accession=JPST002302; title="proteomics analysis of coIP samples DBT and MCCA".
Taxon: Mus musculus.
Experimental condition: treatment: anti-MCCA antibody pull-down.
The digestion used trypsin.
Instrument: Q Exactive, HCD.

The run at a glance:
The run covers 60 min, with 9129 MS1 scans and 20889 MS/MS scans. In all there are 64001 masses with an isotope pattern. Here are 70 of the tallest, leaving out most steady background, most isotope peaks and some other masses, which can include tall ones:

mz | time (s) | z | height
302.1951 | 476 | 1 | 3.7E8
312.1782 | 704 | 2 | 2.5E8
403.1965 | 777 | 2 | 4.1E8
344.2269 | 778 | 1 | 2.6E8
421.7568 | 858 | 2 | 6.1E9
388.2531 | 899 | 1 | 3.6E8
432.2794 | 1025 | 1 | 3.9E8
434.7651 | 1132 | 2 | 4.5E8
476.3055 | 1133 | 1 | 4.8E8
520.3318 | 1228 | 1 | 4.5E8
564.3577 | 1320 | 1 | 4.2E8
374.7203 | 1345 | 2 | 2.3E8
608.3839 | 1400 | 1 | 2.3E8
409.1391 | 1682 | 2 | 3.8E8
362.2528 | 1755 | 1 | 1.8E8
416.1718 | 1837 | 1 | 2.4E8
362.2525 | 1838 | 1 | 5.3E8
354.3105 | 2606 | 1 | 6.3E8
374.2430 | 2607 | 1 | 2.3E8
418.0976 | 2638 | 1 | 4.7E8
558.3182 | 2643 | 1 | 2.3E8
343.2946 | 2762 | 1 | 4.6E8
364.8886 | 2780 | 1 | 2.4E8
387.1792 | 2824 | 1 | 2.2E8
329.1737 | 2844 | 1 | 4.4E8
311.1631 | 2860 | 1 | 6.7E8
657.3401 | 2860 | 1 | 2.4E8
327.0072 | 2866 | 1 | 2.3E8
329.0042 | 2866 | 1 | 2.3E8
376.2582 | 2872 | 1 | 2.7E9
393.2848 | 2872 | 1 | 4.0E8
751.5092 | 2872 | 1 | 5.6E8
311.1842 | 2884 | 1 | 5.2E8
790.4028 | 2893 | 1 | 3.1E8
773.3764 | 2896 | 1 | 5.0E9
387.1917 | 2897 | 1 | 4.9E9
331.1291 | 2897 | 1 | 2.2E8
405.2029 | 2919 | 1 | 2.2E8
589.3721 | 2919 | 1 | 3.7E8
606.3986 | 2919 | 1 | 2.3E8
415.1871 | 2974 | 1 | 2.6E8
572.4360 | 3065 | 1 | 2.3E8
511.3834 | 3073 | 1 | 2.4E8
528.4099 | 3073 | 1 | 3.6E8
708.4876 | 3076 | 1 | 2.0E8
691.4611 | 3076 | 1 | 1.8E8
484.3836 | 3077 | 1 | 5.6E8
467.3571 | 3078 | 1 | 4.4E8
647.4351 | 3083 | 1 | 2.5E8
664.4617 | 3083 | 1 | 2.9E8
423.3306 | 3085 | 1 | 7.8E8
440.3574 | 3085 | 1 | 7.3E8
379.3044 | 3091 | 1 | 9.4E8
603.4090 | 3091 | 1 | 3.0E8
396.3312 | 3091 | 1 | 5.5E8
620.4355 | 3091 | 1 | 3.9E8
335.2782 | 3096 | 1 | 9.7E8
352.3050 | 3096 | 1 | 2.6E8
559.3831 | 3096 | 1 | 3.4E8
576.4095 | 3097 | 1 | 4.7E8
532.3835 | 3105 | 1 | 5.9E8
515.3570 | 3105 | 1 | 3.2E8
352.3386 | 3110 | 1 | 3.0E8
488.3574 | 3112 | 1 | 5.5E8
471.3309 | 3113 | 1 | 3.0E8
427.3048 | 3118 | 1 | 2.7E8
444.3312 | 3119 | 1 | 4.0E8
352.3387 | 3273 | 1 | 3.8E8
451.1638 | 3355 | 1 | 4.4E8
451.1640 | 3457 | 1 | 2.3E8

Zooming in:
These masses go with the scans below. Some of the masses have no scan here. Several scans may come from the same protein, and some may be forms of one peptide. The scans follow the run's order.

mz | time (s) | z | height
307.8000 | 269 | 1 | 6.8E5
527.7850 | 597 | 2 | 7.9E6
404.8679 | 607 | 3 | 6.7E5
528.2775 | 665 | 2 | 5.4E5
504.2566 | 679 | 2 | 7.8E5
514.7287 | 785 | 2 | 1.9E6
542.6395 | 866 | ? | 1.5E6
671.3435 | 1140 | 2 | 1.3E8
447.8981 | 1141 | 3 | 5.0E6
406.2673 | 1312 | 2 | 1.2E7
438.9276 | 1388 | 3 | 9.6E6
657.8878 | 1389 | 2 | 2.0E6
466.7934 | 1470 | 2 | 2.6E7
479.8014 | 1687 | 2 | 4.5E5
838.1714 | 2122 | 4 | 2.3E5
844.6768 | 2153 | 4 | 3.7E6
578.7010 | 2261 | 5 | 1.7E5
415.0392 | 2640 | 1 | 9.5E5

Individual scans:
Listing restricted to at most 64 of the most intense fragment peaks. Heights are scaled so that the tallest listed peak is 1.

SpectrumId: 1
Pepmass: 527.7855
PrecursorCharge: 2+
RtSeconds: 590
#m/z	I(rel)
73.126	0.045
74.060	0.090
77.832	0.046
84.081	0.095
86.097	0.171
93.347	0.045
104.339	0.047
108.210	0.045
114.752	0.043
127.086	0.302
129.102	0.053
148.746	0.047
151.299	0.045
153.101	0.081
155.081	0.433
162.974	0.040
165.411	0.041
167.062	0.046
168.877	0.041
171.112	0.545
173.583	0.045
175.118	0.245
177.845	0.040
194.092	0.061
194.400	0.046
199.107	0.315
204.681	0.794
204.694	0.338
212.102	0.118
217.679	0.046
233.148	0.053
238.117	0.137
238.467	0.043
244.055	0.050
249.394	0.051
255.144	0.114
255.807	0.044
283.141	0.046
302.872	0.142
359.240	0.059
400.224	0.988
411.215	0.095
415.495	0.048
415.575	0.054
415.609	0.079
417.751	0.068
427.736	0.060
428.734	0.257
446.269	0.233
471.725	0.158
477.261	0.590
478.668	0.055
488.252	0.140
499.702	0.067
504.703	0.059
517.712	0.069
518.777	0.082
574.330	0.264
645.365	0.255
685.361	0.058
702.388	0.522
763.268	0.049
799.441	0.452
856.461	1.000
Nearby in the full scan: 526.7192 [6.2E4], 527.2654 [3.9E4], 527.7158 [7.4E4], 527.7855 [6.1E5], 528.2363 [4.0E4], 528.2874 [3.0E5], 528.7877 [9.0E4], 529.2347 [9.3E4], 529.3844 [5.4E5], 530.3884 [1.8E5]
Match: TPGPGAQSALR
Confidence in the match: 99%
Fragment ions:
175.118  y1
359.240  y3
446.269  y4
574.330  y5
645.365  y6
702.388  y7
799.441  y8
400.224  y8++
856.461  y9
428.734  y9++
477.261  y10++
199.107  b2
685.361  y7-NH3
238.117  b3-H2O
74.060  a1
171.112  a2
518.777  precursor-H2O++
127.086  internal PG-CO
155.081  internal PG
212.102  internal GPG
283.141  internal GPGA
86.097  Imm-L/I

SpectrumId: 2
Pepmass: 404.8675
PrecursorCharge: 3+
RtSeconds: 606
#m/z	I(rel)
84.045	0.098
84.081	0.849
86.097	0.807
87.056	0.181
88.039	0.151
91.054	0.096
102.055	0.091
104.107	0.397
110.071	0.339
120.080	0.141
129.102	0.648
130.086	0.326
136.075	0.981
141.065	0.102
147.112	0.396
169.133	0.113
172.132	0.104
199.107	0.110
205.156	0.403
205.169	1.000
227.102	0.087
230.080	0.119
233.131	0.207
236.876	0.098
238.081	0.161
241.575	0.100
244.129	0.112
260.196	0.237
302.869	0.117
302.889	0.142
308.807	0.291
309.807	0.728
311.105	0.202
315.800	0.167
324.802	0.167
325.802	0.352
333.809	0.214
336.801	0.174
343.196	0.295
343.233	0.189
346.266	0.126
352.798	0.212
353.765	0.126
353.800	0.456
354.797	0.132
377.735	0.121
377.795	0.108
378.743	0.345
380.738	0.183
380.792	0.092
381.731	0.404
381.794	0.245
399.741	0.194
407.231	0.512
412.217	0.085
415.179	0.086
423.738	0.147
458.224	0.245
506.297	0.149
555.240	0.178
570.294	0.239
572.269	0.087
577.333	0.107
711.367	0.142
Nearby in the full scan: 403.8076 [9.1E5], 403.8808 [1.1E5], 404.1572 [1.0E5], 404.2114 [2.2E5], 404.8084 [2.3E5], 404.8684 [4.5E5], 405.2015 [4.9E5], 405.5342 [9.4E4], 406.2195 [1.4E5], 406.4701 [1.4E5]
Match: KDVDNAYM[+15.9949]IK
Confidence in the match: 99%
Fragment ions:
147.112  y1
260.196  y2
407.231  y3
570.294  y4
244.129  b2
343.196  b3
458.224  b4
572.269  b5
129.102  y1-H2O
130.086  y1-NH3
343.233  y3-CH4SO
506.297  y4-CH4SO
577.333  y5-CH4SO
227.102  b2-NH3
555.240  b5-NH3
84.081  Imm-K-NH3
86.097  Imm-L/I
87.056  Imm-N
88.039  Imm-D
136.075  Imm-Y

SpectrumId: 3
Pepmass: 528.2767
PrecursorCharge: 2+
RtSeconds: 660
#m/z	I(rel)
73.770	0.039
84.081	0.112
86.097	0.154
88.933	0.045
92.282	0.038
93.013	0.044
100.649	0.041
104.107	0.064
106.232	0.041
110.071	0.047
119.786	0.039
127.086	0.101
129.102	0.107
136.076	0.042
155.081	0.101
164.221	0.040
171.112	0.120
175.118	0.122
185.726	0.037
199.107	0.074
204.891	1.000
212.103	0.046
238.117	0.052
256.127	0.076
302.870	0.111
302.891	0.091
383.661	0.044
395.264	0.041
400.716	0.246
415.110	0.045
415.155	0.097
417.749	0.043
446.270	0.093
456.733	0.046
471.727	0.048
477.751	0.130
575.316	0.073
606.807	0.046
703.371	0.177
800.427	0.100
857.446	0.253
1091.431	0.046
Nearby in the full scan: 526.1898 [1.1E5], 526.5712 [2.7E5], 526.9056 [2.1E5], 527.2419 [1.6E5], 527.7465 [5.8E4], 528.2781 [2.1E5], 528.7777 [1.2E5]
Relative to scan 1, this peptide measures about 0.98 Da heavier. Shared peaks include that scan's b2, y1 and y4. Shifted by that mass, divided by the ion's charge: that scan's y5 to 575.316, y7 to 703.371, y8 to 800.427, y8++ to 400.716, y9 to 857.446.
Match: TPGPGAQ[+0.9840]SALR
Confidence in the match: 99%
Fragment ions:
175.118  y1
446.270  y4
575.316  y5
703.371  y7
800.427  y8
400.716  y8++
857.446  y9
477.751  y10++
199.107  b2
256.127  b3
238.117  b3-H2O
171.112  a2
212.103  internal GPG
86.097  Imm-L/I

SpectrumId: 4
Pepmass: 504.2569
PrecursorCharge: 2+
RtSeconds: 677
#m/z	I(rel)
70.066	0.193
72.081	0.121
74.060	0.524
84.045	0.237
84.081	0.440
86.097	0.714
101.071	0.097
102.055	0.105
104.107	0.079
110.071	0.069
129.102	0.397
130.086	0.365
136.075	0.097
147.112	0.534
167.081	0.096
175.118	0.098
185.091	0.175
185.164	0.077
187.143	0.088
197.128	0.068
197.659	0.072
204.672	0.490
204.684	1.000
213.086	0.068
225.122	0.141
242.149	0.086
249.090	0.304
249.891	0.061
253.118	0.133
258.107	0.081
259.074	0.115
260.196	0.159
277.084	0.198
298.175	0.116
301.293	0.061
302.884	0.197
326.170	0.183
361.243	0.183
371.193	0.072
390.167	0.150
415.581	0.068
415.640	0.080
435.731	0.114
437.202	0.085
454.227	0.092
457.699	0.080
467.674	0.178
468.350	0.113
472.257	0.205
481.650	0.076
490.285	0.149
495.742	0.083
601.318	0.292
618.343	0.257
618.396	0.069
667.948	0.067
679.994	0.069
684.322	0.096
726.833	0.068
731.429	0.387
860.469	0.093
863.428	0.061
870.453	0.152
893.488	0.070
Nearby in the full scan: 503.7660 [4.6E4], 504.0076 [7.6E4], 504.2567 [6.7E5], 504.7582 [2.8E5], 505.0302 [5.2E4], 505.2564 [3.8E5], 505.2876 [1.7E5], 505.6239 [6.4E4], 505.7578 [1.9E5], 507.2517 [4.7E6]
Match: M[+15.9949]ELQETIK
Confidence in the match: 99%
Fragment ions:
147.112  y1
260.196  y2
361.243  y3
490.285  y4
618.343  y5
731.429  y6
860.469  y7
277.084  b2
390.167  b3
129.102  y1-H2O
130.086  y1-NH3
601.318  y5-NH3
213.086  b2-CH4SO
259.074  b2-H2O
326.170  b3-CH4SO
454.227  b4-CH4SO
684.322  b6-CH4SO
249.090  a2
472.257  precursor-CH4SO++
495.742  precursor-NH3++
371.193  internal ELQ
74.060  Imm-T
84.045  Imm-E-H2O
84.081  Imm-K-NH3
86.097  Imm-L/I
101.071  Imm-Q
102.055  Imm-E

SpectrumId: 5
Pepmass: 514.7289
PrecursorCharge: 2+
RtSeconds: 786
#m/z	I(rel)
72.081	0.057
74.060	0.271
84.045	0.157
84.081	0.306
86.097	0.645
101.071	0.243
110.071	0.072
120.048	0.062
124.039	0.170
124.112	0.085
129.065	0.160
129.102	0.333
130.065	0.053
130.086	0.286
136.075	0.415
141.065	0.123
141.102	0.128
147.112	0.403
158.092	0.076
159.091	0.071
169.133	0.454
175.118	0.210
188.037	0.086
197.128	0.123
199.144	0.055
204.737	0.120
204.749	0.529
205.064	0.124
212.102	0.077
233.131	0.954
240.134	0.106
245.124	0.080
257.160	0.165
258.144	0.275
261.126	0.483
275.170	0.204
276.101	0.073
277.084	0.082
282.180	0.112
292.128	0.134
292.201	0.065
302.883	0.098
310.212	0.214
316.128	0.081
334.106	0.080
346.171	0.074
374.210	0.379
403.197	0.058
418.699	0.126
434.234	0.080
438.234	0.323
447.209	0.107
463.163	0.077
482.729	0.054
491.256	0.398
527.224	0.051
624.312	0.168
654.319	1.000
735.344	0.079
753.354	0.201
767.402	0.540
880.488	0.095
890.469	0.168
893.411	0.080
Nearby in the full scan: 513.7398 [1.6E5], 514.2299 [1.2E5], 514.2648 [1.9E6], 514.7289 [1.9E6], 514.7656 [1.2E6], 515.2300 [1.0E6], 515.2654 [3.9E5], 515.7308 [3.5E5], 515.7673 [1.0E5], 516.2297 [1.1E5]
Match: AGM[+15.9949]EWYQK
Confidence in the match: 99%
Fragment ions:
147.112  y1
275.170  y2
438.234  y3
624.312  y4
753.354  y5
129.065  b2
276.101  b3
129.102  y1-H2O
130.086  y1-NH3
257.160  y2-H2O
258.144  y2-NH3
735.344  y5-H2O
893.411  y7-CH4SO
212.102  b3-CH4SO
527.224  b5-CH4SO
101.071  a2
482.729  precursor-CH4SO++
334.106  internal GM[+15.9949]E
463.163  internal M[+15.9949]EW
84.045  Imm-E-H2O
84.081  Imm-K-NH3
136.075  Imm-Y
159.091  Imm-W

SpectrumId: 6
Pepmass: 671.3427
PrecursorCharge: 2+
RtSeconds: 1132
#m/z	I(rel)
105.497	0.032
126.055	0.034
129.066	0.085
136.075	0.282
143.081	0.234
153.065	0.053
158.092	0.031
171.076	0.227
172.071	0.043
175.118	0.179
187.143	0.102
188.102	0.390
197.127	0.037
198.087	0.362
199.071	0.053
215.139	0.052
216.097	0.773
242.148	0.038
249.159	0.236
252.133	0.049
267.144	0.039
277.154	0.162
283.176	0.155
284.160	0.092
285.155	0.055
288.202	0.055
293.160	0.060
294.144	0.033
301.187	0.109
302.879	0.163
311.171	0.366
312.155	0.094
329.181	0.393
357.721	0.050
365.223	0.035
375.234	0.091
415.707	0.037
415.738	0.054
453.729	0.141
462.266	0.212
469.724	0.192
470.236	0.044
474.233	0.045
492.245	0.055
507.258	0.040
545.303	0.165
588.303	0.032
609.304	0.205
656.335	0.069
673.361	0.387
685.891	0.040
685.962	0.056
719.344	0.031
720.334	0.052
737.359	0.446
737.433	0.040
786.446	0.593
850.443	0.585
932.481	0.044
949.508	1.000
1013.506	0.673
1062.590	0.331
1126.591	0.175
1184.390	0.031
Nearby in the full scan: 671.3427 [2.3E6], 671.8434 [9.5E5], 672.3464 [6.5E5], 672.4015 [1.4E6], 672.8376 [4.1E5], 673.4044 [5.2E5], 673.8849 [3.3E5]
Match: NTLYLQM[+15.9949]SSLR
Confidence in the match: 99%
Fragment ions:
175.118  y1
288.202  y2
375.234  y3
462.266  y4
609.304  y5
737.359  y6
850.443  y7
1013.506  y8
507.258  y8++
1126.591  y9
216.097  b2
329.181  b3
492.245  b4
158.092  y1-NH3
545.303  y5-CH4SO
673.361  y6-CH4SO
719.344  y6-H2O
720.334  y6-NH3
786.446  y7-CH4SO
949.508  y8-CH4SO
1062.590  y9-CH4SO
198.087  b2-H2O
199.071  b2-NH3
311.171  b3-H2O
312.155  b3-NH3
474.233  b4-H2O
588.303  b5-NH3
188.102  a2
301.187  a3
187.143  internal TL-CO
197.127  internal TL-H2O
215.139  internal TL
242.148  internal LQ
249.159  internal LY-CO
277.154  internal LY
136.075  Imm-Y

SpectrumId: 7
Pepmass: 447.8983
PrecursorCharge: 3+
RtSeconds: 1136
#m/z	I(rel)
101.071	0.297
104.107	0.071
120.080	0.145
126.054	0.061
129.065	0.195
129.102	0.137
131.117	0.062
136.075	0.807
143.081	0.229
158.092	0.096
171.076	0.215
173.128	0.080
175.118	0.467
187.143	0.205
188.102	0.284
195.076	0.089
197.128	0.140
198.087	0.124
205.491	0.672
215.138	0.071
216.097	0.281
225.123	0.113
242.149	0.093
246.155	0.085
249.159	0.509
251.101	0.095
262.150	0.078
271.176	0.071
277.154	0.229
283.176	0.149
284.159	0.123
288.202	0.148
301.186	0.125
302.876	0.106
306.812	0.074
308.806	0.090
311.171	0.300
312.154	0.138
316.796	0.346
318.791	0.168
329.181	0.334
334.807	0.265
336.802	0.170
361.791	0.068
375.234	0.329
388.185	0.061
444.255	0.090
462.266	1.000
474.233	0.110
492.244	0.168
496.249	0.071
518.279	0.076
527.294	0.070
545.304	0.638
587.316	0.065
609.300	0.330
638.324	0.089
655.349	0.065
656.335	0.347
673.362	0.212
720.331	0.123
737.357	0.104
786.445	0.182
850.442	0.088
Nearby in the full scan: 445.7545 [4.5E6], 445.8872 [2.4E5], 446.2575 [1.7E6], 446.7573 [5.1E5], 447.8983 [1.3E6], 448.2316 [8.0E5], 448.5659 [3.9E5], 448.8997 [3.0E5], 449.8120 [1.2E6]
The same neutral mass as scan 6, at another charge and at about the same time. The peaks in common include that scan's b4, y1, y2, y3, y4, y5, y6 and y7.
Match: NTLYLQM[+15.9949]SSLR
Confidence in the match: 99%
Fragment ions:
175.118  y1
288.202  y2
375.234  y3
462.266  y4
609.300  y5
737.357  y6
850.442  y7
216.097  b2
329.181  b3
492.244  b4
158.092  y1-NH3
271.176  y2-NH3
444.255  y4-H2O
545.304  y5-CH4SO
673.362  y6-CH4SO
720.331  y6-NH3
786.445  y7-CH4SO
198.087  b2-H2O
311.171  b3-H2O
312.154  b3-NH3
474.233  b4-H2O
587.316  b5-H2O
188.102  a2
301.186  a3
187.143  internal TL-CO
197.128  internal TL-H2O
215.138  internal TL
242.149  internal LQ
249.159  internal LY-CO
277.154  internal LY
101.071  Imm-Q
136.075  Imm-Y

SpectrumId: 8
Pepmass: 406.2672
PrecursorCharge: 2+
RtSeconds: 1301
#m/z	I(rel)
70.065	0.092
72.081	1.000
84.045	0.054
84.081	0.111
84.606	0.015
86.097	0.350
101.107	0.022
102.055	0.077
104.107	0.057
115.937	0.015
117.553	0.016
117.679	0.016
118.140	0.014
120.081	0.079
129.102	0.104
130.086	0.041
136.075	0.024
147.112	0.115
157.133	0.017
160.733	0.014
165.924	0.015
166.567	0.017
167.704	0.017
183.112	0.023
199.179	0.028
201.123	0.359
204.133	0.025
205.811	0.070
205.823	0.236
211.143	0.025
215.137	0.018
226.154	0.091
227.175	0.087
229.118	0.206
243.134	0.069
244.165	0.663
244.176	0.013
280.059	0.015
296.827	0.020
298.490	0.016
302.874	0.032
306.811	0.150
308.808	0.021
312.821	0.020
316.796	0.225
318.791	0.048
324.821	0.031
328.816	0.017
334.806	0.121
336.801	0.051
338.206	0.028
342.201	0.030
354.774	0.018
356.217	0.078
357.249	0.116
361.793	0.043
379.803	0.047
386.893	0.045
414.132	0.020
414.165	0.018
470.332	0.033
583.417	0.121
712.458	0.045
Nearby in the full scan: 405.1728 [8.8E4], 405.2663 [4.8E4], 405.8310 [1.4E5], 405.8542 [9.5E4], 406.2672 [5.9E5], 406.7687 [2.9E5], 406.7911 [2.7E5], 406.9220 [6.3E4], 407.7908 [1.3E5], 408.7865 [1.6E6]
Match: VELLLPK
Confidence in the match: 98%
Fragment ions:
147.112  y1
244.165  y2
357.249  y3
470.332  y4
583.417  y5
712.458  y6
229.118  b2
342.201  b3
129.102  y1-H2O
130.086  y1-NH3
226.154  y2-H2O
201.123  a2
199.179  internal LL-CO
211.143  internal LP
215.137  internal EL-CO
227.175  internal LL
243.134  internal EL
338.206  internal ELL-H2O
356.217  internal ELL
70.065  Imm-P
72.081  Imm-V
84.045  Imm-E-H2O
84.081  Imm-K-NH3
86.097  Imm-L/I
101.107  Imm-K
102.055  Imm-E

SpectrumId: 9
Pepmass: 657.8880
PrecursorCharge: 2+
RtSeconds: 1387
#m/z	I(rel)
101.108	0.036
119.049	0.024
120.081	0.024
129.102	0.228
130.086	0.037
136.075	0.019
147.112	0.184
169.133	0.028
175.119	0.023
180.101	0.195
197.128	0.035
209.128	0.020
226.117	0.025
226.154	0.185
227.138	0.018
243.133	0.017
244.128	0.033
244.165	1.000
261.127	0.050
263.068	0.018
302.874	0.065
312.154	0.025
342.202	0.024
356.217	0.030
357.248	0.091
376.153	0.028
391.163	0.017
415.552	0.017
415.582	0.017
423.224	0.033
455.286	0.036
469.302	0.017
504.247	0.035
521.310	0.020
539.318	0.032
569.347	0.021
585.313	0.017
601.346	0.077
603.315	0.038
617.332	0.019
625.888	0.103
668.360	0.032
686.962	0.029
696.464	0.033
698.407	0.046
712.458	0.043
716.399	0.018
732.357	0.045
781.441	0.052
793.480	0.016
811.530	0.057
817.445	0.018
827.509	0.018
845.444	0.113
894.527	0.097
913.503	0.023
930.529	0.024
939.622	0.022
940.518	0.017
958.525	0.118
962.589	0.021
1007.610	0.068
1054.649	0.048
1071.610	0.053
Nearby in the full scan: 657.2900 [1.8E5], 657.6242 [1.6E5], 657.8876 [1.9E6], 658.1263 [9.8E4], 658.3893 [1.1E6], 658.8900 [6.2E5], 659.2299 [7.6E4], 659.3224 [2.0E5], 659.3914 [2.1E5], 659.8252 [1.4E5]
Compared with scan 8, this peptide measures about 503.24 Da heavier. Shared peaks include scan 8's y1, y2, y3 and y6. Shifted by that mass: scan 8's b2 to 732.357 (b6 here), b3 to 845.444 (b7 here).
Match: LM[+15.9949]DKVELLLPK
Confidence in the match: 99%
Fragment ions:
147.112  y1
244.165  y2
357.248  y3
712.458  y6
811.530  y7
939.622  y8
1054.649  y9
601.346  y10++
261.127  b2
376.153  b3
504.247  b4
603.315  b5
732.357  b6
845.444  b7
423.224  b7++
958.525  b8
1071.610  b9
129.102  y1-H2O
130.086  y1-NH3
226.154  y2-H2O
227.138  y2-NH3
569.347  y10-CH4SO++
197.128  b2-CH4SO
312.154  b3-CH4SO
539.318  b5-CH4SO
668.360  b6-CH4SO
781.441  b7-CH4SO
894.527  b8-CH4SO
940.518  b8-H2O
1007.610  b9-CH4SO
817.445  a7
930.529  a8
625.888  precursor-CH4SO++
243.133  internal EL
244.128  internal DK
263.068  internal M[+15.9949]D
342.202  internal VEL
356.217  internal ELL
391.163  internal M[+15.9949]DK
455.286  internal VELL
469.302  internal ELLL
101.108  Imm-K

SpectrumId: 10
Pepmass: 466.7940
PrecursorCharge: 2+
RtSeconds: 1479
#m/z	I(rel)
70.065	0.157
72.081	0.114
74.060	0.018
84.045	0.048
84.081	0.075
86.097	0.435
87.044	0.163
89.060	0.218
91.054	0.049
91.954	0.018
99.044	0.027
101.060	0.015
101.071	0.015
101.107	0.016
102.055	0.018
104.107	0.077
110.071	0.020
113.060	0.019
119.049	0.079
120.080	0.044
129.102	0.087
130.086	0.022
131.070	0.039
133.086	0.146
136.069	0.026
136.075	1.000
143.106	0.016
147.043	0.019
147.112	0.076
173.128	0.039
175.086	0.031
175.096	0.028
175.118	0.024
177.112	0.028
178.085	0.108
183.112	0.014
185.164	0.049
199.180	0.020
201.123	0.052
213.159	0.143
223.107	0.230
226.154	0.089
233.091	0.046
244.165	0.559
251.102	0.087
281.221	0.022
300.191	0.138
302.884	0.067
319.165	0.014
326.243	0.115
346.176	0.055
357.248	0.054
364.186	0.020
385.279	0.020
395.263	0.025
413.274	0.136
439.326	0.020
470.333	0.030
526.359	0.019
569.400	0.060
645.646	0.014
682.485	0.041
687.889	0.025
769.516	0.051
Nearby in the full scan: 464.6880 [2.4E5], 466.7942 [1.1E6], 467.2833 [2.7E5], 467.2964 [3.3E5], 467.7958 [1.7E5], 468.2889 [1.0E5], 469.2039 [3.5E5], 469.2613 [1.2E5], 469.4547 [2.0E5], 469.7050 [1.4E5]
Match: YSLVIIPK
Confidence in the match: 99%
Fragment ions:
147.112  y1
244.165  y2
357.248  y3
470.333  y4
569.400  y5
682.485  y6
769.516  y7
251.102  b2
364.186  b3
129.102  y1-H2O
130.086  y1-NH3
226.154  y2-H2O
233.091  b2-H2O
346.176  b3-H2O
223.107  a2
173.128  internal SL-CO
183.112  internal SL-H2O
185.164  internal LV-CO
201.123  internal SL
213.159  internal LV
300.191  internal SLV
326.243  internal LVI
413.274  internal SLVI
439.326  internal LVII
70.065  Imm-P
72.081  Imm-V
84.081  Imm-K-NH3
86.097  Imm-L/I
101.107  Imm-K
136.075  Imm-Y

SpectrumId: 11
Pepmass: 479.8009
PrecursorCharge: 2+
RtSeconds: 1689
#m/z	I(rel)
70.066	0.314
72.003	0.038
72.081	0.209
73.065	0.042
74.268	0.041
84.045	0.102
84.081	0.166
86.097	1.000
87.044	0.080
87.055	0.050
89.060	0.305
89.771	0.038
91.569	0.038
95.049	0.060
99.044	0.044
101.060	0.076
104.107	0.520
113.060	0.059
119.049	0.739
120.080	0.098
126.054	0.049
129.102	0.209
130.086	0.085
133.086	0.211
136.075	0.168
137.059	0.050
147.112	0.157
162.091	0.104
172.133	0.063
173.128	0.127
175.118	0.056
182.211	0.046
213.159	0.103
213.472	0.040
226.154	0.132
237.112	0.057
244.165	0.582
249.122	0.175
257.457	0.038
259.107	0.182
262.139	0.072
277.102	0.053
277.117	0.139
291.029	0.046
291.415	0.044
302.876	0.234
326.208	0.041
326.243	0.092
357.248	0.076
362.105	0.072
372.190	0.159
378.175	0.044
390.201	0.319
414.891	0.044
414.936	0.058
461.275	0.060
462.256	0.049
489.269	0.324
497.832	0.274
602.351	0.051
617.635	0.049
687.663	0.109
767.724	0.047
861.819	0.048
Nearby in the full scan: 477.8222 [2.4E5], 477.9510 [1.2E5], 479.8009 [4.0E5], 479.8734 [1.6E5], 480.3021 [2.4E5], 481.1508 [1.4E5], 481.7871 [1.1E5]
Against scan 10, the neutral mass is about 26.01 Da heavier. Shared peaks include that scan's y1, y2 and y3. Shifted by that mass: scan 10's b2 to 277.117, b3 to 390.201.
Match: [+26.0157]-YSLVIIPK
Confidence in the match: 90%
Fragment ions:
147.112  y1
244.165  y2
357.248  y3
277.117  b2
390.201  b3
489.269  b4
602.351  b5
129.102  y1-H2O
130.086  y1-NH3
226.154  y2-H2O
259.107  b2-H2O
372.190  b3-H2O
162.091  a1
249.122  a2
461.275  a4
213.159  internal LV
326.243  internal LVI
70.066  Imm-P
72.081  Imm-V
84.081  Imm-K-NH3
86.097  Imm-L/I
136.075  Imm-Y

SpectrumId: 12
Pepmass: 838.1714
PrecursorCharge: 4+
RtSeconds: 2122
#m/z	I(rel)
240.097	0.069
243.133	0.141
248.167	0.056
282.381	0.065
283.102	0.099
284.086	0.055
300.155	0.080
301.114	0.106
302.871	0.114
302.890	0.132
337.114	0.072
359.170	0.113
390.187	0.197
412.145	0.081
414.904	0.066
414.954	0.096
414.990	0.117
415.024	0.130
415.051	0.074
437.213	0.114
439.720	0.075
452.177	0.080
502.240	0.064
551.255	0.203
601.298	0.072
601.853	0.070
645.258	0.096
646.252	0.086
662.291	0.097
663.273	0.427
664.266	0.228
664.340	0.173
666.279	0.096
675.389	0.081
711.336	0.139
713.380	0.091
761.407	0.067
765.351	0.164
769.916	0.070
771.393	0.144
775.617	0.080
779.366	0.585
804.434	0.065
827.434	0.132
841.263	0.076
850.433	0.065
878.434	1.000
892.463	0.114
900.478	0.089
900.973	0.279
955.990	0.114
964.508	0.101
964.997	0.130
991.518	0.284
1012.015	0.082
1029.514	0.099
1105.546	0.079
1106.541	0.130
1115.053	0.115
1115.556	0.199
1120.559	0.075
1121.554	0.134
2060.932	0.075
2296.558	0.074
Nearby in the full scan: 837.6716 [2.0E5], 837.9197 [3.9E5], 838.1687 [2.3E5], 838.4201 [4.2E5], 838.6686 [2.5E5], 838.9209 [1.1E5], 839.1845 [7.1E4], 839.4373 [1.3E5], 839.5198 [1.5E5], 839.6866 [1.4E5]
Match: LGEHNIDVLEGGEQFIDAEKIIRHPDYNK
Confidence in the match: 90%
Fragment ions:
1115.556  y19++
300.155  b3
437.213  b4
551.255  b5
664.340  b6
779.366  b7
390.187  b7++
878.434  b8
439.720  b8++
991.518  b9
1120.559  b10
850.433  a8

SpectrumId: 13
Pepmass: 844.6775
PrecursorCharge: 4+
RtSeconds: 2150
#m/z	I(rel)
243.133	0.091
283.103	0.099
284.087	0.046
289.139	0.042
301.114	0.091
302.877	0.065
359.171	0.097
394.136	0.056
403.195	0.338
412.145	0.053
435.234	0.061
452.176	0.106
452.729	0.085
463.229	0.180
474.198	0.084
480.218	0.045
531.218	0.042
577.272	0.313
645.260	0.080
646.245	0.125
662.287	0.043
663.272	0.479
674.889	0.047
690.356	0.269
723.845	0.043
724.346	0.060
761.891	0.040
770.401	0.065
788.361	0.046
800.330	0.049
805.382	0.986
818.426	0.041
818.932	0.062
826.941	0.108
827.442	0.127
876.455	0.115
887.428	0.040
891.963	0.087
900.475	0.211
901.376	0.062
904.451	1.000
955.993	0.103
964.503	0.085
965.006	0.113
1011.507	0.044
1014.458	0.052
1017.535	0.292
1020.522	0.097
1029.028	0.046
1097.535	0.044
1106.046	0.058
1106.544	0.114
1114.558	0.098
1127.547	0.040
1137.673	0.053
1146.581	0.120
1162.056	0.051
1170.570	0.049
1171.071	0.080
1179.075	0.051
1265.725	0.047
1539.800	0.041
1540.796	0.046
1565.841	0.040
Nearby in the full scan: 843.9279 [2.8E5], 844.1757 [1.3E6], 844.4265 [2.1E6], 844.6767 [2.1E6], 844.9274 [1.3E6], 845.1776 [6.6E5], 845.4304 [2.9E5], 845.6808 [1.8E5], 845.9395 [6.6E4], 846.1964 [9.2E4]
Match: [+26.0157]-LGEHNIDVLEGGEQFIDAEKIIRHPDYNK
Confidence in the match: 35%
Competing matches: none of these (prob. 65%)
Fragment ions:
463.229  b4
577.272  b5
289.139  b5++
690.356  b6
805.382  b7
403.195  b7++
904.451  b8
452.729  b8++
1017.535  b9
1146.581  b10
1171.071  y20-H2O++
788.361  b7-NH3
887.428  b8-NH3
435.234  a4
876.455  a8
243.133  internal LE
480.218  internal HNID

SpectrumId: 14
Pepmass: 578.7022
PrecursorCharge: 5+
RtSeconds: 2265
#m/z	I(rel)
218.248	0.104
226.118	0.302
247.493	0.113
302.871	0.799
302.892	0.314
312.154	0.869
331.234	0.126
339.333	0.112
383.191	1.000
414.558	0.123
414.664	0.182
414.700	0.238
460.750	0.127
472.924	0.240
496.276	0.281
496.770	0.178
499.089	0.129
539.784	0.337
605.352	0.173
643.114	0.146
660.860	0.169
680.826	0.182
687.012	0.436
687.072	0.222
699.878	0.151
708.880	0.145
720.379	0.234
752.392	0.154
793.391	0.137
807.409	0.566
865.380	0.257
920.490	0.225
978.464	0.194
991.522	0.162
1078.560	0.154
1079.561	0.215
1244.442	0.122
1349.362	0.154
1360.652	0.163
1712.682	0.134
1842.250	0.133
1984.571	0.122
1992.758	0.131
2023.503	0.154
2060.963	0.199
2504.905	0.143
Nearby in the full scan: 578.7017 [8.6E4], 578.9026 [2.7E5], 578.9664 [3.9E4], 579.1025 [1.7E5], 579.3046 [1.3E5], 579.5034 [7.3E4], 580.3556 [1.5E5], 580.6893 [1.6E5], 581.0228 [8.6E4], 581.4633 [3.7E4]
Match: [+26.0157]-VADALANAAGHLDDLPGALSALSDLHAHK
Confidence in the match: 40%
Competing matches: none of these (prob. 60%)
Fragment ions:
605.352  y5
720.379  y6
807.409  y7
920.490  y8
460.750  y8++
991.522  y9
1078.560  y10
539.784  y10++
708.880  y14++
472.924  y14+++
312.154  b3
383.191  b4
496.276  b5
752.392  b8
1360.652  b14
680.826  b14++
699.878  y14-H2O++
226.118  internal PGA

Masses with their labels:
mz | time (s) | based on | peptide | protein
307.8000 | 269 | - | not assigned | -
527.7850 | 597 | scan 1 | TPGPGAQSALR | Rps14
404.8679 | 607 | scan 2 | KDVDNAYM[+15.9949]IK | KRT2 of Homo sapiens (or a close relative), a contaminant
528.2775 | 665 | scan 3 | TPGPGAQ[+0.9840]SALR | Rps14
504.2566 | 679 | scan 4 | M[+15.9949]ELQETIK | Ndufa6
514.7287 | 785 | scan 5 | AGM[+15.9949]EWYQK | Dpt
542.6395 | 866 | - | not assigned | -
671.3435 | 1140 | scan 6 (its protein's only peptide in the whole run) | NTLYLQM[+15.9949]SSLR | Ig heavy chain V region 5-76 (P18529) (rests on one peptide)
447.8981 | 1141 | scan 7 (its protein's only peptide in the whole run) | NTLYLQM[+15.9949]SSLR | Ig heavy chain V region 5-76 (P18529) (rests on one peptide)
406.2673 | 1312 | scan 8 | VELLLPK | Mpc2 (or a close relative)
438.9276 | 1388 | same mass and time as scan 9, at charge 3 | LM[+15.9949]DKVELLLPK | Mpc2
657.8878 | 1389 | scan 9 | LM[+15.9949]DKVELLLPK | Mpc2
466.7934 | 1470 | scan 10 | YSLVIIPK | Mpc2
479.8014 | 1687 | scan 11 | [+26.0157]-YSLVIIPK | Mpc2
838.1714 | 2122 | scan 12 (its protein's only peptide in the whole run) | LGEHNIDVLEGGEQFIDAEKIIRHPDYNK | RIKEN cDNA 1810009J06 gene (Q9CPN7) (rests on one peptide)
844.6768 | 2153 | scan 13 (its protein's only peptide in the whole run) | [+26.0157]-LGEHNIDVLEGGEQFIDAEKIIRHPDYNK (only a guess) | RIKEN cDNA 1810009J06 gene (Q9CPN7), if the peptide is right (rests on one peptide)
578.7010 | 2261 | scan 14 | [+26.0157]-VADALANAAGHLDDLPGALSALSDLHAHK (only a guess) | a variant or close relative of Hba, if the peptide is right
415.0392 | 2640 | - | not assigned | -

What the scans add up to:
- Scans 8, 9, 10 and 11: 3 peptides of Mitochondrial pyruvate carrier 2 (Mpc2, Q9D023). These scans cover residues 16-26 and 85-92 of its 127 residues. 1 of the peptides could also come from a close relative.